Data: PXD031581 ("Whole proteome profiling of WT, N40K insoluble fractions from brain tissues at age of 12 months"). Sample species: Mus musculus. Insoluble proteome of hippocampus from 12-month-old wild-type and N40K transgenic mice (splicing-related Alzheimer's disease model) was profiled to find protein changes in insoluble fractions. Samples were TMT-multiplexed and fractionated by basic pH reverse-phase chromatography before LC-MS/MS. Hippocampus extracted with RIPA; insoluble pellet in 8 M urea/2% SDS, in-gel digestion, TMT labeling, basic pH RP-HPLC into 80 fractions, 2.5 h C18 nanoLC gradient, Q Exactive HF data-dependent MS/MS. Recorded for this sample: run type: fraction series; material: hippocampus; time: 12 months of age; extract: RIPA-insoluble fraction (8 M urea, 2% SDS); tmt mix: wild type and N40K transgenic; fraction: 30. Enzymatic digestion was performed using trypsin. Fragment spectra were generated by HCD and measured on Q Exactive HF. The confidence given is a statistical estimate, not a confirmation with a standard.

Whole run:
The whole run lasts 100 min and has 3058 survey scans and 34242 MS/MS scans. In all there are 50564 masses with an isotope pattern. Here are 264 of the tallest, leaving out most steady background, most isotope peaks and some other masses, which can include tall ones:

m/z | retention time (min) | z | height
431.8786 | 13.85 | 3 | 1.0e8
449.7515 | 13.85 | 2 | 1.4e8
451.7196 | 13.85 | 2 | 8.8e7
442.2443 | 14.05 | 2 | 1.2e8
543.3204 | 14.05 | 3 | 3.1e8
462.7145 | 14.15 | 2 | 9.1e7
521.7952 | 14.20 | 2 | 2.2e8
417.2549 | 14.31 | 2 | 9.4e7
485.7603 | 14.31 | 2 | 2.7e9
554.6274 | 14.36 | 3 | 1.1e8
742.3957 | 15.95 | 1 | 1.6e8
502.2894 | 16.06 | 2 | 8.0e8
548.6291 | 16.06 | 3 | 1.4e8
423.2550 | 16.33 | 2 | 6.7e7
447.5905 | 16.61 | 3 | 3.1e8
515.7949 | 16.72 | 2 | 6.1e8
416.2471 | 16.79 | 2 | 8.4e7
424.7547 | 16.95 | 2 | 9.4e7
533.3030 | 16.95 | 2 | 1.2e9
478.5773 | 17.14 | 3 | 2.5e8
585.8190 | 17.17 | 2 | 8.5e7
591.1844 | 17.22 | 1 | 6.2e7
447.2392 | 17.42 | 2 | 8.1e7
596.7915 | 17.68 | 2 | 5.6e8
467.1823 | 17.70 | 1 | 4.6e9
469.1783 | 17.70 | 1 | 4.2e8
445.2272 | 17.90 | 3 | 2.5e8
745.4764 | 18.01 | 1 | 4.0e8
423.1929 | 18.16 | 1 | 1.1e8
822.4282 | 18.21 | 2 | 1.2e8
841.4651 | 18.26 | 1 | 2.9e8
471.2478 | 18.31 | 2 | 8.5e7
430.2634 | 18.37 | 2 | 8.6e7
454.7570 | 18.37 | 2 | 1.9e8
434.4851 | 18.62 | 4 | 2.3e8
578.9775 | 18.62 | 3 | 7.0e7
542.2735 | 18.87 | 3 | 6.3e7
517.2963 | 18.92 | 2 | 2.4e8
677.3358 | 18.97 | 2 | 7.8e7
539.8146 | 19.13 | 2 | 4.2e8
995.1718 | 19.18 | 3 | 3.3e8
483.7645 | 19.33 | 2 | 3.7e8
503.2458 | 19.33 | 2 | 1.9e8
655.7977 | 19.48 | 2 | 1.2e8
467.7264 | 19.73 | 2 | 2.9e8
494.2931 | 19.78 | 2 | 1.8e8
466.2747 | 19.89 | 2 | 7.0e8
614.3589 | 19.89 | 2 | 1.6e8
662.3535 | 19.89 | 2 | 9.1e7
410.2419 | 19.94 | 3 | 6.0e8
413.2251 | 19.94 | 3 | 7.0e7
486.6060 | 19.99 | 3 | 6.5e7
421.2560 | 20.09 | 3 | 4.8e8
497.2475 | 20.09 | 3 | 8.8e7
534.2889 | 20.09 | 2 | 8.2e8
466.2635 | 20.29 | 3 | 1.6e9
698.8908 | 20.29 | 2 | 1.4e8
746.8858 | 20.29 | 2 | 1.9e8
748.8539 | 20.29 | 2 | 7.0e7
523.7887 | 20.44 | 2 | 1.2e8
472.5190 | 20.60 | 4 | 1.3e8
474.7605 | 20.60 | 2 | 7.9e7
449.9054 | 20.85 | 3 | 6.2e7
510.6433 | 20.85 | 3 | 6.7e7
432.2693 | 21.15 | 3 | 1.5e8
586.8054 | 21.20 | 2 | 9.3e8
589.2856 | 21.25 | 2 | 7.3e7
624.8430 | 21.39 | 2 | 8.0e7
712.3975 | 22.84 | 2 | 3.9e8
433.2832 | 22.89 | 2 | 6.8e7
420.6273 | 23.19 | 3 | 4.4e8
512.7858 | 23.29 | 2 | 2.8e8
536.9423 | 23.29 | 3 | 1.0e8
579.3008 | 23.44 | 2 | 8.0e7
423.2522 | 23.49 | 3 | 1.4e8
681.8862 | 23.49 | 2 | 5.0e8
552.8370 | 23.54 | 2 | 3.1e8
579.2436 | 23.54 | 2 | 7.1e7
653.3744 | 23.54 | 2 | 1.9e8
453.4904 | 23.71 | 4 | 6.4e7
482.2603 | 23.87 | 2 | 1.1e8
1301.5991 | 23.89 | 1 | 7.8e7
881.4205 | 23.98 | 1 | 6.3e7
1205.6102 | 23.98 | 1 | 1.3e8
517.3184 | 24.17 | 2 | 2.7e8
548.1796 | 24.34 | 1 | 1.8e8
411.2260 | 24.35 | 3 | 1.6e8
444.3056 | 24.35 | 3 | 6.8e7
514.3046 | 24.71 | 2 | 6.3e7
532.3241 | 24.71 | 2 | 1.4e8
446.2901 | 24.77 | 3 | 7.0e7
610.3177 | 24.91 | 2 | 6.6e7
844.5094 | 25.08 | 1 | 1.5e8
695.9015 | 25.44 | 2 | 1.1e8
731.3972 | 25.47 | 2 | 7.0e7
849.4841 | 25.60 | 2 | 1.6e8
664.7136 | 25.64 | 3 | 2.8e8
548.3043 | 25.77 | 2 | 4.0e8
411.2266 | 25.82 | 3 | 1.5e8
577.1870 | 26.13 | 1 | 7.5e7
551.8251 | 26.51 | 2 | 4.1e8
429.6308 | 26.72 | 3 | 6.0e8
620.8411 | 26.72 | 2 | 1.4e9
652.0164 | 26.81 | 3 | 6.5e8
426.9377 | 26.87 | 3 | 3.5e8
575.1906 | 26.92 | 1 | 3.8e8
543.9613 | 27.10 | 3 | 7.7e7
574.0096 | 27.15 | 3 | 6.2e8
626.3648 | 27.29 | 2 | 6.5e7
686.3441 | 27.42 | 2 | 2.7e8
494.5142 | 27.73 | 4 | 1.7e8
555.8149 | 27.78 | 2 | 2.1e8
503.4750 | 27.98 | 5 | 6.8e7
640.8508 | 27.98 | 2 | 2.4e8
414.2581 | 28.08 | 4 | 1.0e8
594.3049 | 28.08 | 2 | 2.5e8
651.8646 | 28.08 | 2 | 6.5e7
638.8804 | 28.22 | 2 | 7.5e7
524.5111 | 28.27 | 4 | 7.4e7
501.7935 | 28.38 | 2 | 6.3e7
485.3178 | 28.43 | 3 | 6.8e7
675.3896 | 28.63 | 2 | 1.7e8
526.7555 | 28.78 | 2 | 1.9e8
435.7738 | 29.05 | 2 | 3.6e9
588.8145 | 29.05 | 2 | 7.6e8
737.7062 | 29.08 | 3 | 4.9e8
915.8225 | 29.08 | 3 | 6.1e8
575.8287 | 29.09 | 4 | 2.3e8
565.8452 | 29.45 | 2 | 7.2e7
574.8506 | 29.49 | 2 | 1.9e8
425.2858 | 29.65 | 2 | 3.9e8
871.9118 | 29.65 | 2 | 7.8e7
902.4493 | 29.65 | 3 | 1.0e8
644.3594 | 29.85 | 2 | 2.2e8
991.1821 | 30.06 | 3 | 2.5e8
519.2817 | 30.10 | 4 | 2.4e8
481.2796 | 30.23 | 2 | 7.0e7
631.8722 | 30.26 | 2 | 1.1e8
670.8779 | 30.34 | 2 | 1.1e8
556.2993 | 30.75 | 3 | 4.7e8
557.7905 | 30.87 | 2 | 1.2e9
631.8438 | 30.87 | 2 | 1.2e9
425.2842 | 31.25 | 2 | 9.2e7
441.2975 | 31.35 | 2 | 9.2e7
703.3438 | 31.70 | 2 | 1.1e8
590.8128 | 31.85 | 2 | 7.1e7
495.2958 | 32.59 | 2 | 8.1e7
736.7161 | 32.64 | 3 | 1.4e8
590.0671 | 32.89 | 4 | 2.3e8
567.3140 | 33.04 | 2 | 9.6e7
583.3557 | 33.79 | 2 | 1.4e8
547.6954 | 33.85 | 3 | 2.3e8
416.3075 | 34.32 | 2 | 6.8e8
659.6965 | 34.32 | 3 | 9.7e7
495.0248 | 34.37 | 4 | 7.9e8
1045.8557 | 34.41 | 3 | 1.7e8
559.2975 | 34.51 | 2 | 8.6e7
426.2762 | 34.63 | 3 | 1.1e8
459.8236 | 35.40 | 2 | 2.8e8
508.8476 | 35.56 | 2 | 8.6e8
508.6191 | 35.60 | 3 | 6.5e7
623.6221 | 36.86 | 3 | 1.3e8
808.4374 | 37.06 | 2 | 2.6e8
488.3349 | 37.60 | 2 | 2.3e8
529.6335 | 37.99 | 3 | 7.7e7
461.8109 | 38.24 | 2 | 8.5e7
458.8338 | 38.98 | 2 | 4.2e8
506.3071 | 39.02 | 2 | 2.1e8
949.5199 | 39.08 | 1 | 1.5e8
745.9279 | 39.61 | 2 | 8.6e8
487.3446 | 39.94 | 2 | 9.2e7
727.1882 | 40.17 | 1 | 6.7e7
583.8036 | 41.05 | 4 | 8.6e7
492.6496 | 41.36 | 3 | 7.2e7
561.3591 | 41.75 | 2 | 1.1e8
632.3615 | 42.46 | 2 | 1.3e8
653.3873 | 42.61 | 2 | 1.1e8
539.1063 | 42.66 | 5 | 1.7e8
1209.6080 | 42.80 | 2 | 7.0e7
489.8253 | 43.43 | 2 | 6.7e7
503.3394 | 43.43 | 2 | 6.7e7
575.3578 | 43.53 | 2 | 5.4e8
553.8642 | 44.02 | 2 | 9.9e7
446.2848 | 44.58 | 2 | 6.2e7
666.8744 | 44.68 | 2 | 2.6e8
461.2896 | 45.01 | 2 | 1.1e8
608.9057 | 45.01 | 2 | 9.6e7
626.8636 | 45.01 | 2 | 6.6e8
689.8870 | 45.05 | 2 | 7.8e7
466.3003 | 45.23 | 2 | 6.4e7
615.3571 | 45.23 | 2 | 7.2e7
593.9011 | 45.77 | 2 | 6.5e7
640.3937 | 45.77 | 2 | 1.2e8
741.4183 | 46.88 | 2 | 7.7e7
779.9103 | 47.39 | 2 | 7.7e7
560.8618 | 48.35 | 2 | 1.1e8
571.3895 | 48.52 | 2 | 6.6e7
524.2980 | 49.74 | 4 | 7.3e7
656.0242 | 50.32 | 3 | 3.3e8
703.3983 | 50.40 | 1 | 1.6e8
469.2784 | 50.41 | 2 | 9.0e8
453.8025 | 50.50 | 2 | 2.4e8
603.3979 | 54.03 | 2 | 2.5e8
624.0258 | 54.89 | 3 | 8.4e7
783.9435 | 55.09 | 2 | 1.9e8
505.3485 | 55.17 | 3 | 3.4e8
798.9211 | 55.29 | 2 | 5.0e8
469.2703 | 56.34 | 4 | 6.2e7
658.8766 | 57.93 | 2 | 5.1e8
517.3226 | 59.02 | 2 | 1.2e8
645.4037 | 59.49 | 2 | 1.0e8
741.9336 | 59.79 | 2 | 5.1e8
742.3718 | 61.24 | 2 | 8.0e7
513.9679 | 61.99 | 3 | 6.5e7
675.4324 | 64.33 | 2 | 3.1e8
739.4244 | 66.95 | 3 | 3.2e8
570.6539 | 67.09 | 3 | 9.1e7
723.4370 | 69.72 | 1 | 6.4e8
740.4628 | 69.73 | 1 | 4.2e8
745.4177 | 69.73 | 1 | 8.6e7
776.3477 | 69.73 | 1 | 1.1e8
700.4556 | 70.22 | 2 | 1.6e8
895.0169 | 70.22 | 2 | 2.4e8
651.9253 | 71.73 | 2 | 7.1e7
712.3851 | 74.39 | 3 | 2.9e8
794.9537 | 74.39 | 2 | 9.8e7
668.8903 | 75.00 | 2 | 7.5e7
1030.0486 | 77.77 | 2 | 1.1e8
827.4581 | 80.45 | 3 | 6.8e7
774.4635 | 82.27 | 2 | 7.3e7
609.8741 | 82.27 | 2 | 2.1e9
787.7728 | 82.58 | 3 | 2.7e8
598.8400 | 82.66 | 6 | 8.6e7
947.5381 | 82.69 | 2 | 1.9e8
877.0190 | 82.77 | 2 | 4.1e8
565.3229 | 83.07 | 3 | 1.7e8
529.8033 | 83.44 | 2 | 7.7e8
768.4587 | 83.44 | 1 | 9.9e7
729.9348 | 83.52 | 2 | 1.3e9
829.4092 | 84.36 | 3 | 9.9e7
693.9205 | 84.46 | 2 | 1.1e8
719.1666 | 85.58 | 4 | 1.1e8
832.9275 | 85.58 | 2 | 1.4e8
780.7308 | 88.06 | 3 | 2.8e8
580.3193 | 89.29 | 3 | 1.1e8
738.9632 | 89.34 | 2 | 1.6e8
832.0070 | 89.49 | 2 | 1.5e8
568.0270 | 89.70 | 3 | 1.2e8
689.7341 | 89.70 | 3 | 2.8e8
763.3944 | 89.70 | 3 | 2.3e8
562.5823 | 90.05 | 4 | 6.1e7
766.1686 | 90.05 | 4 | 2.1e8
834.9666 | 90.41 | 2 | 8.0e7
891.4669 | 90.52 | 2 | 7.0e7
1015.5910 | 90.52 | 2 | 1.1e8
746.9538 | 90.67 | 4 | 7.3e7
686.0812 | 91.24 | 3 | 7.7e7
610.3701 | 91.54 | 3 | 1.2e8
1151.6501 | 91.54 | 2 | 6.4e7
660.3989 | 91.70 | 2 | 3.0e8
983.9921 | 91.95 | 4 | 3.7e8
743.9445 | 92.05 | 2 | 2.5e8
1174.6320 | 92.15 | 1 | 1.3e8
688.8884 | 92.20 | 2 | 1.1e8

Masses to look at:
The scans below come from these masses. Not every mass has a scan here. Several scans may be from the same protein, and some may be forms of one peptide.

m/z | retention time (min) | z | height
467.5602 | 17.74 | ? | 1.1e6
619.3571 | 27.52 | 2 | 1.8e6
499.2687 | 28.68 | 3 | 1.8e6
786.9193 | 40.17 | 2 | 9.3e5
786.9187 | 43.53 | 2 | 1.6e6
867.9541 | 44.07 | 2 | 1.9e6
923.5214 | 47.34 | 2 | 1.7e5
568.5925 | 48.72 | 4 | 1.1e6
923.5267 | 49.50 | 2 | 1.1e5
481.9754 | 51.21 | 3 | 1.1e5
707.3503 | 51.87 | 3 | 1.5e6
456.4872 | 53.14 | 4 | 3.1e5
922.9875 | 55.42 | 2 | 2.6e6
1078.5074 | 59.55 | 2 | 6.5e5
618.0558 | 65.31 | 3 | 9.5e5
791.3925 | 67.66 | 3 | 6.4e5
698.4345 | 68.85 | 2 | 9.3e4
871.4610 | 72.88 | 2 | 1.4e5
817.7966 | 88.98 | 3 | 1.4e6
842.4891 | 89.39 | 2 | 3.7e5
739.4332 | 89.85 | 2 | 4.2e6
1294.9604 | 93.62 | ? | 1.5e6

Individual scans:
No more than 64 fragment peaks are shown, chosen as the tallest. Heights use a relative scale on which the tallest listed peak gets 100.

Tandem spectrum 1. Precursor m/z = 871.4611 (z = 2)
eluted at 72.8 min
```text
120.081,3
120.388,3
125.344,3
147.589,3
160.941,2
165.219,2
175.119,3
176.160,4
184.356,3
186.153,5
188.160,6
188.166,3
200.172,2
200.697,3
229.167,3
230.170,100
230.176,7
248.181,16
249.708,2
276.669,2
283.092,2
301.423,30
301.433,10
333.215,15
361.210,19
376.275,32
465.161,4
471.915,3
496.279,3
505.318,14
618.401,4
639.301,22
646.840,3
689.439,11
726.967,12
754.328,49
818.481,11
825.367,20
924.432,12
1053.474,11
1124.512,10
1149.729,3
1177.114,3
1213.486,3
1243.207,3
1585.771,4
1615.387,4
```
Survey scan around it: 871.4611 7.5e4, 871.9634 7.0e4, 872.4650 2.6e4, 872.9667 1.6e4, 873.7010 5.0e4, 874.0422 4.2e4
Fragment assignments: y1+ at 376.275, y2+ at 505.318, y3+ at 618.401, y4+ at 689.439, y5+ at 818.481, b1+ at 361.210, b3+ at 639.301, b4+ at 754.328, b5+ at 825.367, b6+ at 924.432, b7+ at 1053.474, b8+ at 1124.512, a1+ at 333.215, a2+ at 496.279, internal-YDDA at 465.161, tag ion at 230.170
Peptide call: [TMT6plex]-MYDDAVEAIEK[TMT6plex]
ID confidence: 99%

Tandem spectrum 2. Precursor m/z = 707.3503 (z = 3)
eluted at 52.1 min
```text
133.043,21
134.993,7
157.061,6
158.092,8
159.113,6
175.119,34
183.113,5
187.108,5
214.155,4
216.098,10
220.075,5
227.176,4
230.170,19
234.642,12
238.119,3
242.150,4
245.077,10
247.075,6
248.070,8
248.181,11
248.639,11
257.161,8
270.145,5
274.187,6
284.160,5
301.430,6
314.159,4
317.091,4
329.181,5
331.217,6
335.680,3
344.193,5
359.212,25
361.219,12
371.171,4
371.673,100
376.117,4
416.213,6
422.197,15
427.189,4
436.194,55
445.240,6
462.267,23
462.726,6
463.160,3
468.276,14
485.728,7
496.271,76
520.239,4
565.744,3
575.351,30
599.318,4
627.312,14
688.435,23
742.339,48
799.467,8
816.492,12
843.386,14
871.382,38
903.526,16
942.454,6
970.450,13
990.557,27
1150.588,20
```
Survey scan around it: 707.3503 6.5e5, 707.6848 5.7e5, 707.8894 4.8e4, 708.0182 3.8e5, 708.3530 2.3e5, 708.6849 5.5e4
Fragment assignments: y1+ at 175.119, y2+ at 274.187, y3+ at 361.219, y4+ at 462.267, y5+ at 575.351, y6+ at 688.435, y7+ at 816.492, y8+ at 903.526, y9+ at 990.557, y10+ at 1150.588, b1+ at 359.212, b2+ at 496.271, b2++ at 248.639, b3+ at 627.312, b3++ at 314.159, b4+ at 742.339, b4++ at 371.673, b5+ at 871.382, b5++ at 436.194, b6+ at 970.450, b6++ at 485.728, b7++ at 565.744, y1-NH3+ at 158.092, y2-NH3+ at 257.161, y3-NH3+ at 344.193, y4-NH3+ at 445.240, y7-NH3+ at 799.467, b5-H2O++ at 427.189, a1+ at 331.217, a2+ at 468.276, a3+ at 599.318, a5+ at 843.386, a6+ at 942.454, internal-SV-CO at 159.113, internal-SV at 187.108, internal-QL-CO at 214.155, internal-SQ at 216.098, internal-C[Carbamidomethyl]S-CO at 220.075, internal-LL at 227.176, internal-QL at 242.150, internal-DE at 245.077, internal-MD at 247.075, internal-C[Carbamidomethyl]S at 248.070, internal-SQL at 329.181, internal-MDE at 376.117, internal-SSQL at 416.213, internal-C[Carbamidomethyl]SSQ at 463.160, immonium C(cam) at 133.043, tag ion at 230.170
Peptide call: [TMT6plex]-EHMDEVC[Carbamidomethyl]SSQLLTSVR
ID confidence: 99%

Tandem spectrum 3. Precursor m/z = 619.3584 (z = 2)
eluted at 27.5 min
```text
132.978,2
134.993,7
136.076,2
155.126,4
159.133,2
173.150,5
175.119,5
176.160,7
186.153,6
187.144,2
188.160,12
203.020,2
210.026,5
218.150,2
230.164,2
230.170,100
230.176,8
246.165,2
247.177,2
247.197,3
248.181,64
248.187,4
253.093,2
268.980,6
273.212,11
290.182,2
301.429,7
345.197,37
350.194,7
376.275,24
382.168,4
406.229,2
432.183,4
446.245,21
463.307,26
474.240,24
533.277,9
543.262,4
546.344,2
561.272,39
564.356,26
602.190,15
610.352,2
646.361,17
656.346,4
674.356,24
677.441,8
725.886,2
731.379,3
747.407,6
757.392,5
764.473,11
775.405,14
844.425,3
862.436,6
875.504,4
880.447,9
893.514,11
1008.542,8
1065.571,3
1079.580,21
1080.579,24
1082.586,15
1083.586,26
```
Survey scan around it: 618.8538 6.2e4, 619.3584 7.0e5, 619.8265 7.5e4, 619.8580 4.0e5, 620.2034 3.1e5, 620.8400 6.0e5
Fragment assignments: y1+ at 376.275, y2+ at 463.307, y3+ at 564.356, y4+ at 677.441, y5+ at 764.473, y6+ at 893.514, b1+ at 345.197, b2+ at 474.240, b3+ at 561.272, b4+ at 674.356, b5+ at 775.405, b6+ at 862.436, y3-H2O+ at 546.344, y6-H2O+ at 875.504, b3-H2O+ at 543.262, b4-H2O+ at 656.346, b5-H2O+ at 757.392, b6-H2O+ at 844.425, a2+ at 446.245, a3+ at 533.277, a4+ at 646.361, a5+ at 747.407, prec-H2O++ at 610.352, tag ion at 230.170
Peptide call: [TMT6plex]-DESLTSK[TMT6plex]
ID confidence: 99%

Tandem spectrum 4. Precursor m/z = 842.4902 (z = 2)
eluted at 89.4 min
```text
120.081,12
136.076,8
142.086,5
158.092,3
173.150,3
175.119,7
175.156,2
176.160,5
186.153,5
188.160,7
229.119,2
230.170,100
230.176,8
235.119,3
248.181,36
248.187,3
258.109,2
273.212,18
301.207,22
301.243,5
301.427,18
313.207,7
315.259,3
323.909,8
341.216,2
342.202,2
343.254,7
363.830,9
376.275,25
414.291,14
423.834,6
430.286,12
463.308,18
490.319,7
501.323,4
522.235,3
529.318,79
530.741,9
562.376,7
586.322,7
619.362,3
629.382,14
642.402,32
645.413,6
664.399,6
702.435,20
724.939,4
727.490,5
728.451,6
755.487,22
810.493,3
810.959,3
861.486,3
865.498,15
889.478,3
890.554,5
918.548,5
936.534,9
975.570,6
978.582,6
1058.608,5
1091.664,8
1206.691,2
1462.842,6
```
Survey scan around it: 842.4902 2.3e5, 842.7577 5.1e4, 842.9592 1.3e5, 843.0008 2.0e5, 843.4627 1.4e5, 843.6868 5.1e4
Fragment assignments: y1+ at 376.275, y2+ at 463.308, y3+ at 562.376, b1+ at 301.207, b2+ at 414.291, b3+ at 529.318, b4+ at 642.402, b5+ at 755.487, b6+ at 918.548, b7+ at 975.570, y4-CH4SO+ at 645.413, y5-CH4SO+ at 702.435, y6-CH4SO+ at 865.498, y7-CH4SO+ at 978.582, y8-CH4SO+ at 1091.664, y9-CH4SO+ at 1206.691, b8-CH4SO+ at 1058.608, a1+ at 273.212, a3+ at 501.323, a5+ at 727.490, a6+ at 890.554, prec-CH4SO++ at 810.493, internal-LDL at 342.202, immonium Y at 136.076, tag ion at 230.170
Peptide call: [TMT6plex]-ALDLLYGM[Oxidation]VSK[TMT6plex]
ID confidence: 99%

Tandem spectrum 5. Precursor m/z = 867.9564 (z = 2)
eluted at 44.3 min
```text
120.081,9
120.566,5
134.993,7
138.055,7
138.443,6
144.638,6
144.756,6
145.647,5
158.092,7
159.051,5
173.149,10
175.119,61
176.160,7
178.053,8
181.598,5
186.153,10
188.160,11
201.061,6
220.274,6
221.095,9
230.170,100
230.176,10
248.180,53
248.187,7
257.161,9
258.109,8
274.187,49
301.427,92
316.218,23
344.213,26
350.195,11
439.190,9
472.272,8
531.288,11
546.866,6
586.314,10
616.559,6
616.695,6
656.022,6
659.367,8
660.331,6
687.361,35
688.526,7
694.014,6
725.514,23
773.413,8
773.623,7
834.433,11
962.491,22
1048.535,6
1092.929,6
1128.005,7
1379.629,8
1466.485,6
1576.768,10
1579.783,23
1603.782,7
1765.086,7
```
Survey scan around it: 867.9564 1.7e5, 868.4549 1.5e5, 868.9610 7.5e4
Fragment assignments: y1+ at 175.119, y2+ at 274.187, y4+ at 531.288, y5+ at 660.331, y6+ at 773.413, y8+ at 1048.535, b1+ at 344.213, b2+ at 472.272, b3+ at 586.314, b4+ at 687.361, b5+ at 834.433, b6+ at 962.491, y1-NH3+ at 158.092, y2-NH3+ at 257.161, a1+ at 316.218, a4+ at 659.367, immonium F at 120.081, tag ion at 230.170
Peptide call: [TMT6plex]-NQNTFQLEQEVR
ID confidence: 99%

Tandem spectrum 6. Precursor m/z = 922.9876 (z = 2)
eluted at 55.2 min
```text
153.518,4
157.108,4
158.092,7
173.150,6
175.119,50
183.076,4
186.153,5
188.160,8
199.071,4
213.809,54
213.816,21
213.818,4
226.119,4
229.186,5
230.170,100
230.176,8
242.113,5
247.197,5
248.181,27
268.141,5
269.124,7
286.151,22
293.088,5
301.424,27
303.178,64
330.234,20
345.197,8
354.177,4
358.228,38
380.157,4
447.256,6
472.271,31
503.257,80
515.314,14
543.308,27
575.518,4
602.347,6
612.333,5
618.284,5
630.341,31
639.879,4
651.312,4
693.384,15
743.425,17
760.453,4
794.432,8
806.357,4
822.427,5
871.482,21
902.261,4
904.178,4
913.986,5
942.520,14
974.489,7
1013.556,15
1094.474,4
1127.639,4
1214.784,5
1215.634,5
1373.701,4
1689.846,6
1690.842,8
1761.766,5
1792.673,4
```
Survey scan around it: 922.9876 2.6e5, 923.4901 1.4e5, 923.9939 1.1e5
Fragment assignments: y1+ at 175.119, y2+ at 303.178, y4+ at 503.257, y5+ at 618.284, y9+ at 974.489, y11+ at 1215.634, y13+ at 1373.701, b1+ at 358.228, b2+ at 472.271, b3+ at 543.308, b4+ at 630.341, b5+ at 743.425, b6+ at 871.482, b7+ at 942.520, b8+ at 1013.556, y1-H2O+ at 157.108, y1-NH3+ at 158.092, y2-NH3+ at 286.151, b4-H2O+ at 612.333, a1+ at 330.234, a3+ at 515.314, a4+ at 602.347, prec-H2O++ at 913.986, tag ion at 230.170
Peptide call: [TMT6plex]-QNASLQAAITDAEQR
ID confidence: 99%

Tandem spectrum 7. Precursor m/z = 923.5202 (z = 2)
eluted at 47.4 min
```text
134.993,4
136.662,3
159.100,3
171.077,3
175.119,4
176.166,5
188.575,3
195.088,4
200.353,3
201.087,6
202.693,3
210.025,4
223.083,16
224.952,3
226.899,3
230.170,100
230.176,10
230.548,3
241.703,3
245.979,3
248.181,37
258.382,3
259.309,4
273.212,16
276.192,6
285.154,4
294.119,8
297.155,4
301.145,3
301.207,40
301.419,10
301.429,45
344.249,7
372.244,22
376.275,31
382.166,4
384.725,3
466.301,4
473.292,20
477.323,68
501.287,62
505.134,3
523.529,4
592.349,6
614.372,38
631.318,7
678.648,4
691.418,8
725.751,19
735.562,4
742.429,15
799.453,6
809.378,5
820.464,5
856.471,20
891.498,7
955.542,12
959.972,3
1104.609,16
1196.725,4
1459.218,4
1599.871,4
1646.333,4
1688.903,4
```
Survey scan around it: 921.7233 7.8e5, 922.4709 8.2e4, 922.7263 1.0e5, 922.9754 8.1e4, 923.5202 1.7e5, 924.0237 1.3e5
Fragment assignments: y1+ at 376.275, y2+ at 477.323, y3+ at 592.349, y4+ at 691.418, y5+ at 820.464, y6+ at 891.498, y9+ at 1104.609, b1+ at 301.207, b2+ at 372.244, b3+ at 501.287, b4+ at 614.372, b5+ at 742.429, b6+ at 799.453, b7+ at 856.471, b8+ at 955.542, a1+ at 273.212, a2+ at 344.249, a3+ at 473.292, internal-AE at 201.087, internal-GGVA at 285.154, tag ion at 230.170
Peptide call: [TMT6plex]-AAELQGGVAEVN[Deamidated]TK[TMT6plex]
ID confidence: 99%

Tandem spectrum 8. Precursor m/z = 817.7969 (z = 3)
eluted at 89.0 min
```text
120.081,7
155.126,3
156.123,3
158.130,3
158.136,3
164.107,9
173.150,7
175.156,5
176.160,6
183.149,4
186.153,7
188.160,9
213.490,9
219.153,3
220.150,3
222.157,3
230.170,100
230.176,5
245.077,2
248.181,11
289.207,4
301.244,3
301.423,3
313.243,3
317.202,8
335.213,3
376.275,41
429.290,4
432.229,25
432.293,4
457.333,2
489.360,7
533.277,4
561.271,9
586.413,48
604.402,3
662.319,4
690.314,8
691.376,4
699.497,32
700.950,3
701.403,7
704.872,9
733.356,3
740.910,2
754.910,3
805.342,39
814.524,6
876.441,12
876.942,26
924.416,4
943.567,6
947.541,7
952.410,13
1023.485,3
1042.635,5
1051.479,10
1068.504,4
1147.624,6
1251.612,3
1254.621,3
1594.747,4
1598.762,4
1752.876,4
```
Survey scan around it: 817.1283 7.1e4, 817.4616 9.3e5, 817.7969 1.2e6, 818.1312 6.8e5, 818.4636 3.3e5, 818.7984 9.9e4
Fragment assignments: y1+ at 376.275, y2+ at 489.360, y3+ at 586.413, y4+ at 699.497, y5+ at 814.524, y6+ at 943.567, y7+ at 1042.635, b1+ at 317.202, b2+ at 432.229, b3+ at 561.271, b4+ at 690.314, b5+ at 805.342, b6+ at 952.410, b7+ at 1051.479, b8++ at 704.872, b11++ at 876.441, a1+ at 289.207, a3+ at 533.277, a4+ at 662.319, a6+ at 924.416, a7+ at 1023.485, internal-DE at 245.077, internal-VK[TMT6plex] at 457.333, internal-FVK[TMT6plex] at 604.402, internal-K[TMT6plex]VED at 701.403, immonium F at 120.081, tag ion at 230.170, b11++ M+1 at 876.942
Peptide call: [TMT6plex]-SDEEDFVK[TMT6plex]VEDLPLK[TMT6plex] selected as M+1
ID confidence: 99%

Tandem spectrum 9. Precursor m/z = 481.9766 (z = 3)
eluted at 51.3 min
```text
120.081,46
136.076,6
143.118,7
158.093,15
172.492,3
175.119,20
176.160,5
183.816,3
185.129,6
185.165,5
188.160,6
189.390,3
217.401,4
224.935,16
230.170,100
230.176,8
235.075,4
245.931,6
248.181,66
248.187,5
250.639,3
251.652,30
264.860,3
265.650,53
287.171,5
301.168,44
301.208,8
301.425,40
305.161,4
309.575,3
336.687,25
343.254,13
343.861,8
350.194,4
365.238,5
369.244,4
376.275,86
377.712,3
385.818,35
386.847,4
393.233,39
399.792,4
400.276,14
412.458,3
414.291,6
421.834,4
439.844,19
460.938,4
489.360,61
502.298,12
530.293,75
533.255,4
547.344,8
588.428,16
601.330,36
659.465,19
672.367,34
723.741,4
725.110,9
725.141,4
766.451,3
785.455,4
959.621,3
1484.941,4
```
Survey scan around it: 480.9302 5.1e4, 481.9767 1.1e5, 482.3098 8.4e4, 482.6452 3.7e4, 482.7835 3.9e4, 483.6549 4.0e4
Fragment assignments: y1+ at 376.275, y2+ at 489.360, y3+ at 588.428, y4+ at 659.465, b1+ at 393.233, b2+ at 530.293, b2++ at 265.650, b3+ at 601.330, b3++ at 301.168, b4+ at 672.367, b4++ at 336.687, b5+ at 785.455, a1+ at 365.238, a2+ at 502.298, internal-AL at 185.129, immonium Y at 136.076, tag ion at 230.170
Peptide call: [TMT6plex]-YHAALAVIK[TMT6plex]
ID confidence: 99%

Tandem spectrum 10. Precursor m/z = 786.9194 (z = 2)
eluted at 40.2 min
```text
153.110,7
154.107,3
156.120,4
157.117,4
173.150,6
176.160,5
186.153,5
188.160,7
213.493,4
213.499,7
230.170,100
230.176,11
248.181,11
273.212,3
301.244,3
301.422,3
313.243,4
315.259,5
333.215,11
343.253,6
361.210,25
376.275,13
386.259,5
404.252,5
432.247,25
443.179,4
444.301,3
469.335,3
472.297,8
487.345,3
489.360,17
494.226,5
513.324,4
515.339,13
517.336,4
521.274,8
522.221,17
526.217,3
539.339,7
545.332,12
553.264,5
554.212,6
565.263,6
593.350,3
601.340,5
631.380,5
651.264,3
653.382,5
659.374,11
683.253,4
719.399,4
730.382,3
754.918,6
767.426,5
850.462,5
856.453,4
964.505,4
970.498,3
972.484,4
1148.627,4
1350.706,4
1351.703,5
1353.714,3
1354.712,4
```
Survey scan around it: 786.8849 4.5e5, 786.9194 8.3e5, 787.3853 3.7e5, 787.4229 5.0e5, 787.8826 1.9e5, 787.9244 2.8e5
Fragment assignments: y1+ at 376.275, y2+ at 539.339, y3+ at 653.382, y4+ at 767.426, b1+ at 361.210, b2+ at 432.247, b3+ at 545.332, b4+ at 659.374, y5-CH4SO+ at 850.462, y6-CH4SO+ at 964.505, y8-CH4SO+ at 1148.627, b6-CH4SO+ at 856.453, b7-CH4SO+ at 970.498, a1+ at 333.215, a2+ at 404.252, a3+ at 517.336, a4+ at 631.380, prec-CH4SO++ at 754.918, tag ion at 230.170
Peptide call: [TMT6plex]-MALNM[Oxidation]NNYK[TMT6plex]
ID confidence: 99%

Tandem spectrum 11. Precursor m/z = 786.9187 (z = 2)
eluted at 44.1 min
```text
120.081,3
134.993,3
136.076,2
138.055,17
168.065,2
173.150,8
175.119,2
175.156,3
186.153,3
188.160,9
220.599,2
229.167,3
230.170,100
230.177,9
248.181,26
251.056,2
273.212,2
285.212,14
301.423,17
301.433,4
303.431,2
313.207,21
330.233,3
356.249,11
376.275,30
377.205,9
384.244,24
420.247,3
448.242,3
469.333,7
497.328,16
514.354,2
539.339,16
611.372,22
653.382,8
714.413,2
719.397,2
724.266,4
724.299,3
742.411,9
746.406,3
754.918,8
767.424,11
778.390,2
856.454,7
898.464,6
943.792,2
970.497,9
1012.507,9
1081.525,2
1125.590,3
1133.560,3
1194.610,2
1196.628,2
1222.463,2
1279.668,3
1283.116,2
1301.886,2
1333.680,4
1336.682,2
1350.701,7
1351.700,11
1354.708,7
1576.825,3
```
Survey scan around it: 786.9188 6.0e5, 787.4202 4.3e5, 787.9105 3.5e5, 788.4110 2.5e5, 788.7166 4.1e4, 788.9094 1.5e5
The same precursor as scan 10, but 4 min later. A modification may sit on another residue here, which would move the fragments between the two sites. The peaks in common include that scan's y1+, y2+, y3+ and y4+.
Fragment assignments: y1+ at 376.275, y2+ at 539.339, y3+ at 653.382, y4+ at 767.424, y5+ at 898.464, y6+ at 1012.507, y7+ at 1125.590, y8+ at 1196.628, b1+ at 377.205, b2+ at 448.242, b2-CH4SO+ at 384.244, b3-CH4SO+ at 497.328, b4-CH4SO+ at 611.372, b5-CH4SO+ at 742.411, b6-CH4SO+ at 856.454, b7-CH4SO+ at 970.497, b8-CH4SO+ at 1133.560, a2+ at 420.247, prec-CH4SO++ at 754.918, immonium Y at 136.076, tag ion at 230.170
Peptide call: [TMT6plex]-M[Oxidation]ALNMNNYK[TMT6plex]
ID confidence: 99%

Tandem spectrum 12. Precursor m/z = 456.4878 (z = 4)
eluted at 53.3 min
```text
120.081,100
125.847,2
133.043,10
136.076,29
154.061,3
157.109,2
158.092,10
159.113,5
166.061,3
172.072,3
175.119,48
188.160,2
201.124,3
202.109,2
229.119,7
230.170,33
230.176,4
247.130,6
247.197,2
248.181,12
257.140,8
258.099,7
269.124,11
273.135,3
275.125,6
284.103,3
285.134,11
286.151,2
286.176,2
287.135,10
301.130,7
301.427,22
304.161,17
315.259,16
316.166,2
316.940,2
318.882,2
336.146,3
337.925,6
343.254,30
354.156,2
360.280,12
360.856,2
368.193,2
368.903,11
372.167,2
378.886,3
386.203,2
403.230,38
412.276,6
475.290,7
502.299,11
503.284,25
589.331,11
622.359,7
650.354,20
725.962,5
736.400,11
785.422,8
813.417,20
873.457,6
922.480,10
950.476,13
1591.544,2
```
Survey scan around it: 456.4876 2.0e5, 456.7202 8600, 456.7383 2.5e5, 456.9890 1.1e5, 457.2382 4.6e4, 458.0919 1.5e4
Fragment assignments: y1+ at 175.119, y2+ at 304.161, y3+ at 403.230, y4+ at 502.299, y5+ at 589.331, y6+ at 736.400, y7+ at 873.457, b1+ at 343.254, b2+ at 503.284, b3+ at 650.354, b4+ at 813.417, b5+ at 950.476, y1-H2O+ at 157.109, y1-NH3+ at 158.092, y2-H2O+ at 286.151, y2-NH3+ at 287.135, y3-NH3+ at 386.203, a1+ at 315.259, a2+ at 475.290, a3+ at 622.359, a4+ at 785.422, a5+ at 922.480, internal-VE-CO at 201.124, internal-VE at 229.119, internal-HH-CO at 247.130, internal-HF-CO at 257.140, internal-YH-CO at 273.135, internal-HH at 275.125, internal-HF at 285.134, internal-SVV at 286.176, internal-YH at 301.130, internal-HFS-H2O at 354.156, internal-HFS at 372.167, immonium F at 120.081, immonium C(cam) at 133.043, immonium Y at 136.076, tag ion at 230.170
Peptide call: [TMT6plex]-IC[Carbamidomethyl]FYHHFSVVER
ID confidence: 99%

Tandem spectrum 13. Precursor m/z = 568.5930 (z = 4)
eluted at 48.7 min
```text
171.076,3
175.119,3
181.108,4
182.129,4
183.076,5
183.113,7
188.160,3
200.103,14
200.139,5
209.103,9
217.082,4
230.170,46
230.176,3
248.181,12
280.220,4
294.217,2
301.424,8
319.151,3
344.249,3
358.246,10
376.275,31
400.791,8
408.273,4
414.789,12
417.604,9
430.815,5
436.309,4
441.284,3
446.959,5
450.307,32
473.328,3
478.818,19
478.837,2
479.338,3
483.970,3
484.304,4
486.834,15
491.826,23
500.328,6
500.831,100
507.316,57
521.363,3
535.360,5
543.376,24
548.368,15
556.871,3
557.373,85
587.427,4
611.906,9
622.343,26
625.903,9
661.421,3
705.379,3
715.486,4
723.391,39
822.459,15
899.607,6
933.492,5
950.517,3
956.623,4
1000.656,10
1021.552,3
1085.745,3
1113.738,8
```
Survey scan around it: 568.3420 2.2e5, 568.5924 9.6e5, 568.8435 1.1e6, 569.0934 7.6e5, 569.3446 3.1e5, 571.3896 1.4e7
Fragment assignments: y1+ at 376.275, y2+ at 507.316, y3+ at 622.343, y4+ at 723.391, y5+ at 822.459, y6+ at 950.517, y7+ at 1021.552, b1+ at 587.427, b1++ at 294.217, b2+ at 715.486, b2++ at 358.246, b3++ at 414.789, b4+ at 899.607, b4++ at 450.307, b5+ at 1000.656, b5++ at 500.831, b6+ at 1113.738, b6++ at 557.373, b7++ at 625.903, b7+++ at 417.604, b8++ at 661.421, b8+++ at 441.284, b9+++ at 483.970, y4-H2O+ at 705.379, y6-NH3+ at 933.492, b5-H2O++ at 491.826, b6-H2O++ at 548.368, a6+ at 1085.745, internal-HA-CO at 181.108, internal-AQ at 200.103, internal-HA at 209.103, internal-TD at 217.082, tag ion at 230.170, b9+++ M+1 at 484.304
Peptide call: [TMT6plex]-K[TMT6plex]QIATLHAQVTDMK[TMT6plex]
ID confidence: 99%

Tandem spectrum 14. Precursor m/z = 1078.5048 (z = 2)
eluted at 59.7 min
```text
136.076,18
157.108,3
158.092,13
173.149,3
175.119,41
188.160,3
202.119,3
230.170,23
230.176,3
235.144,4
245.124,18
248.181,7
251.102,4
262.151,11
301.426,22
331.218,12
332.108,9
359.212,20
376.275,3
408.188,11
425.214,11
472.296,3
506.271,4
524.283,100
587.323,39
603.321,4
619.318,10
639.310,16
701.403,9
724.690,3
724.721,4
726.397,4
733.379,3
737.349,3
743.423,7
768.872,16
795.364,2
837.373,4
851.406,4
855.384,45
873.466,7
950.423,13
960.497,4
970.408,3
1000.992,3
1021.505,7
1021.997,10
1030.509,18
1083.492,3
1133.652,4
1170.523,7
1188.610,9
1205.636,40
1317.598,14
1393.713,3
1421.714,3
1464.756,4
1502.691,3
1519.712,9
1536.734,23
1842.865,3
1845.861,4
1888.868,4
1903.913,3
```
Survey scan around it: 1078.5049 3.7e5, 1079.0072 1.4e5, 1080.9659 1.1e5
Fragment assignments: -
Peptide call: unassigned

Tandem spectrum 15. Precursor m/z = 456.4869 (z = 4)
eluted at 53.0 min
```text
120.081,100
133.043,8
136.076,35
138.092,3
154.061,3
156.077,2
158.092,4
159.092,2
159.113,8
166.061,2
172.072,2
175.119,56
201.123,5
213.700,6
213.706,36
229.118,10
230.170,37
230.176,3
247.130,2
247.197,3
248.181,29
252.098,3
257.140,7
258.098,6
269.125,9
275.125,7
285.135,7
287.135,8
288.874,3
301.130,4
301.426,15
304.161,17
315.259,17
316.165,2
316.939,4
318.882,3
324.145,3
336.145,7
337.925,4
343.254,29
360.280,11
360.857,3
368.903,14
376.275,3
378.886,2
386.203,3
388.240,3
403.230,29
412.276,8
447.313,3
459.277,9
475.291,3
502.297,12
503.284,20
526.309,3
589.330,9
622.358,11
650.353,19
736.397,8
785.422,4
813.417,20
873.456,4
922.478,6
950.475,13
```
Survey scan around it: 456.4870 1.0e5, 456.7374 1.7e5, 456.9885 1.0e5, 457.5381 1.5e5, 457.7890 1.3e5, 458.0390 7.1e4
The same precursor as scan 12 and at about the same time. The peaks in common include scan 12's b5+, y1+, y2+, y3+, y4+, y5+, y6+ and y7+.
Fragment assignments: y1+ at 175.119, y2+ at 304.161, y3+ at 403.230, y4+ at 502.297, y5+ at 589.330, y6+ at 736.397, y7+ at 873.456, b1+ at 343.254, b2+ at 503.284, b3+ at 650.353, b4+ at 813.417, b5+ at 950.475, y1-NH3+ at 158.092, y2-NH3+ at 287.135, y3-NH3+ at 386.203, a1+ at 315.259, a2+ at 475.291, a3+ at 622.358, a4+ at 785.422, a5+ at 922.478, internal-VE-CO at 201.123, internal-VE at 229.118, internal-HH-CO at 247.130, internal-HF-CO at 257.140, internal-HH at 275.125, internal-HF at 285.135, internal-YH at 301.130, immonium F at 120.081, immonium C(cam) at 133.043, immonium Y at 136.076, tag ion at 230.170
Peptide call: [TMT6plex]-IC[Carbamidomethyl]FYHHFSVVER
ID confidence: 99%

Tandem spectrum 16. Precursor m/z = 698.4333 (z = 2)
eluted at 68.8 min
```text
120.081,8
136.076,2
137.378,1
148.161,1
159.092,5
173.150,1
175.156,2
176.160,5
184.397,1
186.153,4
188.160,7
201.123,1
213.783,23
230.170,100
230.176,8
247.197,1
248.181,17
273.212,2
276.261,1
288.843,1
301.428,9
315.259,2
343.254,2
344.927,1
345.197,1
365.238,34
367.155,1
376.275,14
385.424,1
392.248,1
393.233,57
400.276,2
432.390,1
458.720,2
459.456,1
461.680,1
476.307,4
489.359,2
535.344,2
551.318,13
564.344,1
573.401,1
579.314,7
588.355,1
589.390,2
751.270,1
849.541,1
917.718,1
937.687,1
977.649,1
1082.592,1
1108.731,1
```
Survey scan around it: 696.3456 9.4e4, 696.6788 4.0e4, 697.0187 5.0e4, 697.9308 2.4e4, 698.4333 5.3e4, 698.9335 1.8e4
Fragment assignments: -
Peptide call: unassigned

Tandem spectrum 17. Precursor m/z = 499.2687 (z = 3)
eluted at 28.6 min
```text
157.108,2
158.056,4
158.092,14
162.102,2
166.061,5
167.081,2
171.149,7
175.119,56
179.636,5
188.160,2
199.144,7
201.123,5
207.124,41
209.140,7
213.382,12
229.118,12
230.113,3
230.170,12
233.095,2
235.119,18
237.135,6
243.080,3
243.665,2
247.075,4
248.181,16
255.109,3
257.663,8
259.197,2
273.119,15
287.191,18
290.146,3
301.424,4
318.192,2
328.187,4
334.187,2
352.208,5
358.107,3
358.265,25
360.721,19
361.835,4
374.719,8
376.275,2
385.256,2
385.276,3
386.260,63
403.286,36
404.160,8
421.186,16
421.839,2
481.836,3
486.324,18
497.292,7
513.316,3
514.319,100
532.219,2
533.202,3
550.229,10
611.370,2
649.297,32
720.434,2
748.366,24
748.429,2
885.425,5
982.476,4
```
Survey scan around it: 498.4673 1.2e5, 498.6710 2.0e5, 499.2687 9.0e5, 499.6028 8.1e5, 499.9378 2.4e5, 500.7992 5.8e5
Fragment assignments: y1+ at 175.119, y2+ at 290.146, y3+ at 421.186, y4+ at 550.229, y5+ at 649.297, y6+ at 748.366, y7+ at 885.425, y8+ at 982.476, b1+ at 287.191, b2+ at 386.260, b3+ at 514.319, b4+ at 611.370, b5+ at 748.429, b5++ at 374.719, y1-H2O+ at 157.108, y1-NH3+ at 158.092, y2-NH3+ at 273.119, y3-NH3+ at 404.160, y4-H2O+ at 532.219, y4-NH3+ at 533.202, b3-NH3+ at 497.292, a1+ at 259.197, a2+ at 358.265, a3+ at 486.324, a5+ at 720.434, internal-VV-CO at 171.149, internal-VV at 199.144, internal-VE-CO at 201.123, internal-PH-CO at 207.124, internal-HV-CO at 209.140, internal-VE at 229.118, internal-PH at 235.119, internal-HV at 237.135, internal-MD at 247.075, internal-VVE at 328.187, internal-PHV at 334.187, tag ion at 230.170
Peptide call: [TMT6plex]-GVQPHVVEMDR
ID confidence: 99%

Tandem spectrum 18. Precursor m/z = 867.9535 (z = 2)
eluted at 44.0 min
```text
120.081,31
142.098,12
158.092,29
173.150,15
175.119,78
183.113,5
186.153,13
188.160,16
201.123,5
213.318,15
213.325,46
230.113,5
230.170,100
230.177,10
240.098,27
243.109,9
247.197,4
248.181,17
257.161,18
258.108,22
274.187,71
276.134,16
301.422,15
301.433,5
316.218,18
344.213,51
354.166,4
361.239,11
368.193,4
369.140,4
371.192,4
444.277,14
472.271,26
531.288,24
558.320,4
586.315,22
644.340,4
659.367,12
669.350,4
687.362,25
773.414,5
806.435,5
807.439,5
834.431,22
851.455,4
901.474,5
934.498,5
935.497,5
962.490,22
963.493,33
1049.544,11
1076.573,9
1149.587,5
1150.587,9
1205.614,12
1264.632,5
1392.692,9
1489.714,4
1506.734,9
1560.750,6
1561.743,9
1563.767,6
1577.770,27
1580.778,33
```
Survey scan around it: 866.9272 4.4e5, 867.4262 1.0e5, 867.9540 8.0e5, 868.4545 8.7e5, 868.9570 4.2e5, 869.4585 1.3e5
The same precursor as scan 5 and at about the same time. Recurring here: scan 5's b3+, b4+, b5+, b6+, y1+, y2+, y4+ and y6+.
Fragment assignments: y1+ at 175.119, y2+ at 274.187, y4+ at 531.288, y6+ at 773.414, y7+ at 901.474, y9+ at 1149.587, b1+ at 344.213, b2+ at 472.271, b3+ at 586.315, b4+ at 687.362, b5+ at 834.431, b6+ at 962.490, y1-NH3+ at 158.092, y2-NH3+ at 257.161, b4-H2O+ at 669.350, a1+ at 316.218, a2+ at 444.277, a3+ at 558.320, a4+ at 659.367, a5+ at 806.435, a6+ at 934.498, internal-EQ-CO at 230.113, internal-EQ-H2O at 240.098, internal-QN at 243.109, internal-EQ at 258.108, internal-FQ at 276.134, internal-QLE at 371.192, immonium F at 120.081, tag ion at 230.170, a6+ M+1 at 935.497
Peptide call: [TMT6plex]-NQNTFQLEQEVR
ID confidence: 99%

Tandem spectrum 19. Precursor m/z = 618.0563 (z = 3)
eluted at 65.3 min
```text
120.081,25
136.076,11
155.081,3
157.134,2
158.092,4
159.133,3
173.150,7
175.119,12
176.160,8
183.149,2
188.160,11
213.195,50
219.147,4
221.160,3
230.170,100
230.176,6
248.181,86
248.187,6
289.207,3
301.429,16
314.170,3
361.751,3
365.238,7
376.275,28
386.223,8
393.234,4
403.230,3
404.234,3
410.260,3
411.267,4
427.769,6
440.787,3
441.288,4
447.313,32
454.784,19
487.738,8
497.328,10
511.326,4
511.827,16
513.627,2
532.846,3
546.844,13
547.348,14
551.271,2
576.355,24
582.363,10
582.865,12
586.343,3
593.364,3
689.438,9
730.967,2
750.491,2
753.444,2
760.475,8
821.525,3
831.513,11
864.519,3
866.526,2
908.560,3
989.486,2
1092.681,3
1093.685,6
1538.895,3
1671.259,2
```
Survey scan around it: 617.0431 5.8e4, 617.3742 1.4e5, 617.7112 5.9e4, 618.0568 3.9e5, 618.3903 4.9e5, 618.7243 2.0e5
Fragment assignments: y1+ at 376.275, y2+ at 447.313, y3+ at 576.355, y4+ at 689.438, y5+ at 760.475, y6+ at 831.513, b1+ at 393.234, b2+ at 750.491, b3+ at 821.525, b3++ at 411.267, b4+ at 908.560, b4++ at 454.784, b5++ at 511.326, b6+ at 1092.681, b6++ at 546.844, b7++ at 582.363, a1+ at 365.238, internal-ALE at 314.170, immonium Y at 136.076, tag ion at 230.170, b6++ M+1 at 547.348, b7++ M+1 at 582.865
Peptide call: [TMT6plex]-YK[TMT6plex]ASIAALEAK[TMT6plex]
ID confidence: 99%

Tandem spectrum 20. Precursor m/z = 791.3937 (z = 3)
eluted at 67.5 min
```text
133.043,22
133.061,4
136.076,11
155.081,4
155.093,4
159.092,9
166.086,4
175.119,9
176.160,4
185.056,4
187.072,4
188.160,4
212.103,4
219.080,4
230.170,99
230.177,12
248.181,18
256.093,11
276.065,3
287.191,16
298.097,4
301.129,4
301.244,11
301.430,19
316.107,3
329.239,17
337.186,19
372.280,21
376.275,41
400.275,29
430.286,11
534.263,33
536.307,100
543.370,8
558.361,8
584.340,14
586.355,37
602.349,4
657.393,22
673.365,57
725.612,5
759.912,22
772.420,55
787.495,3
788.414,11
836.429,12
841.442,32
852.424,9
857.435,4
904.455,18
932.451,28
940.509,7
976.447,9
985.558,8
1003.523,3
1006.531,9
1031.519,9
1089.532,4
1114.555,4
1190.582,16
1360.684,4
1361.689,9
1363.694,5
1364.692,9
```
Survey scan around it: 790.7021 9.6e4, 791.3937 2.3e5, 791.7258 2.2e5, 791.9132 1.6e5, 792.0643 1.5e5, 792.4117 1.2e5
Fragment assignments: -
Peptide call: none found

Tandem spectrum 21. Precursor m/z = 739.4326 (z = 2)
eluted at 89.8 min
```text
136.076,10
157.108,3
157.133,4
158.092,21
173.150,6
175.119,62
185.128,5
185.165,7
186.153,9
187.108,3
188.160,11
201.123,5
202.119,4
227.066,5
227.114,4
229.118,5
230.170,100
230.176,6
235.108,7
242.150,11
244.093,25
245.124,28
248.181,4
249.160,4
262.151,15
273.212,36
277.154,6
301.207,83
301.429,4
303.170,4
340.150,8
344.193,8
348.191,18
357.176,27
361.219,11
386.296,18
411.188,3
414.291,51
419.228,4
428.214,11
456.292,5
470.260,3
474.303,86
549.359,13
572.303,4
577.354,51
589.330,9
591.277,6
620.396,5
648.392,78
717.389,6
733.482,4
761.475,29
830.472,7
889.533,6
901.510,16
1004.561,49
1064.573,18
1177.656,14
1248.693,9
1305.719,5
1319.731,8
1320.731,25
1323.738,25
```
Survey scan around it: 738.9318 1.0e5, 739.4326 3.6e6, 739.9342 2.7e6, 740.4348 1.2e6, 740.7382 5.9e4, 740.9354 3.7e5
Fragment assignments: y1+ at 175.119, y2+ at 262.151, y3+ at 361.219, y4+ at 474.303, y5+ at 589.330, y6+ at 717.389, y7+ at 830.472, y8+ at 901.510, y9+ at 1064.573, y10+ at 1177.656, b1+ at 301.207, b2+ at 414.291, b3+ at 577.354, b4+ at 648.392, b5+ at 761.475, b6+ at 889.533, b7+ at 1004.561, y1-H2O+ at 157.108, y1-NH3+ at 158.092, y2-NH3+ at 245.124, y3-NH3+ at 344.193, y4-H2O+ at 456.292, y5-NH3+ at 572.303, a1+ at 273.212, a2+ at 386.296, a3+ at 549.359, a4+ at 620.396, a5+ at 733.482, internal-AL-CO at 157.133, internal-AL at 185.128, internal-VS at 187.108, internal-DI-CO at 201.123, internal-DI at 229.118, internal-YA at 235.108, internal-LQ at 242.150, internal-QD at 244.093, internal-LY-CO at 249.160, internal-LY at 277.154, internal-LYA at 348.191, internal-LQD at 357.176, internal-ALQD at 428.214, internal-LQDI at 470.260, immonium Y at 136.076, tag ion at 230.170
Peptide call: [TMT6plex]-ALYALQDIVSR
ID confidence: 99%

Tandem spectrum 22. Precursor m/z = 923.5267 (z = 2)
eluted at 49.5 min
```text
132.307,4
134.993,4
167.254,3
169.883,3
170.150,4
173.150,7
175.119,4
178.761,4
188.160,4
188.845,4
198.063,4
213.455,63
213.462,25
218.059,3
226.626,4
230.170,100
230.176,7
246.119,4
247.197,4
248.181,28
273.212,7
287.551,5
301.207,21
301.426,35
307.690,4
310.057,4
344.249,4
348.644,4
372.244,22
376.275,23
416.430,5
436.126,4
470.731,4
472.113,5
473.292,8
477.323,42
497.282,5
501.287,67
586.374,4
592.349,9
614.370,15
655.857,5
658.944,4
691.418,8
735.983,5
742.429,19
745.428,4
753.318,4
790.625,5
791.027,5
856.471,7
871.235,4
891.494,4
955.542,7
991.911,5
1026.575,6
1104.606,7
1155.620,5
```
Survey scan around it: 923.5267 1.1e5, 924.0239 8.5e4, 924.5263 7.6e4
The same precursor as scan 7, but 2 min later. The peaks in common include scan 7's b7+, b8+, y1+, y2+, y3+, y4+, y6+ and y9+.
Fragment assignments: y1+ at 376.275, y2+ at 477.323, y3+ at 592.349, y4+ at 691.418, y6+ at 891.494, y9+ at 1104.606, b1+ at 301.207, b2+ at 372.244, b3+ at 501.287, b4+ at 614.370, b5+ at 742.429, b7+ at 856.471, b8+ at 955.542, b9+ at 1026.575, b10+ at 1155.620, a1+ at 273.212, a2+ at 344.249, a3+ at 473.292, a4+ at 586.374, tag ion at 230.170
Peptide call: [TMT6plex]-AAELQGGVAEVN[Deamidated]TK[TMT6plex]
ID confidence: 99%

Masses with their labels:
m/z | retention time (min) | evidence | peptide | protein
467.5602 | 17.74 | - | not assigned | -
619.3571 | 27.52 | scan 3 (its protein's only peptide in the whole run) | [TMT6plex]-DESLTSK[TMT6plex] | Peak1 (rests on one peptide)
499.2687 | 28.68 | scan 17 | [TMT6plex]-GVQPHVVEMDR | Nebl
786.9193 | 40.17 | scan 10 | [TMT6plex]-MALNM[Oxidation]NNYK[TMT6plex] | Nebl
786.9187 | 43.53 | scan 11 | [TMT6plex]-M[Oxidation]ALNMNNYK[TMT6plex] | Nebl
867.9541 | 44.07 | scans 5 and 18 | [TMT6plex]-NQNTFQLEQEVR | Tsga10
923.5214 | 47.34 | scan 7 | [TMT6plex]-AAELQGGVAEVN[Deamidated]TK[TMT6plex] | Tsga10
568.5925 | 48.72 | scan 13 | [TMT6plex]-K[TMT6plex]QIATLHAQVTDMK[TMT6plex] | Myh9
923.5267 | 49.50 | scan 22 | [TMT6plex]-AAELQGGVAEVN[Deamidated]TK[TMT6plex] | Tsga10
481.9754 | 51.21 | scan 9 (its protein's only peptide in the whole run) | [TMT6plex]-YHAALAVIK[TMT6plex] | Pxmp4 (rests on one peptide)
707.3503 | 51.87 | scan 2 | [TMT6plex]-EHMDEVC[Carbamidomethyl]SSQLLTSVR | Pcm1
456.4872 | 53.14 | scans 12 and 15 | [TMT6plex]-IC[Carbamidomethyl]FYHHFSVVER | Ap3d1
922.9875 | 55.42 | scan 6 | [TMT6plex]-QNASLQAAITDAEQR | -
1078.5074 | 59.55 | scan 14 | not assigned | -
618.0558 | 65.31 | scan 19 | [TMT6plex]-YK[TMT6plex]ASIAALEAK[TMT6plex] | Myh9
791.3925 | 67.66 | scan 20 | not assigned | -
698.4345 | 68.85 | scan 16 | not assigned | -
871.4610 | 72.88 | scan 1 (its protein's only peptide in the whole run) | [TMT6plex]-MYDDAVEAIEK[TMT6plex] | Man1a2 (rests on one peptide)
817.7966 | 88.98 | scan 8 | [TMT6plex]-SDEEDFVK[TMT6plex]VEDLPLK[TMT6plex] selected as M+1 | Pcm1
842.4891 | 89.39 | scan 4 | [TMT6plex]-ALDLLYGM[Oxidation]VSK[TMT6plex] | Ap3d1
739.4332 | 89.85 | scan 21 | [TMT6plex]-ALYALQDIVSR | Pcm1
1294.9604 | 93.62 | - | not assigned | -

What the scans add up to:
- Scans 2, 8 and 21: 3 peptides of Pericentriolar material 1 protein (Pcm1, Q9R0L6). These scans cover residues 1419-1429, 1608-1623 and 1959-1973 of its 2025 residues.
- Scans 4, 12 and 15: 2 peptides of AP-3 complex subunit delta-1 (Ap3d1, O54774). These scans cover residues 360-370 and 1134-1145 of its 1199 residues.
- Scans 5, 7, 18 and 22: 2 peptides of Testis specific 10 (Tsga10, A0A668KLF4). These scans cover residues 15-28 and 44-55 of its 781 residues.
- Scans 10, 11 and 17: 2 peptides of LIM zinc-binding domain-containing Nebulette (Nebl, Q9DC07). These scans cover residues 37-45 and 160-170 of its 270 residues.
- Scans 13 and 19: 2 peptides of Myosin-9 (Myh9, Q8VDD5). These scans cover residues 1357-1370 and 1805-1815 of its 1960 residues.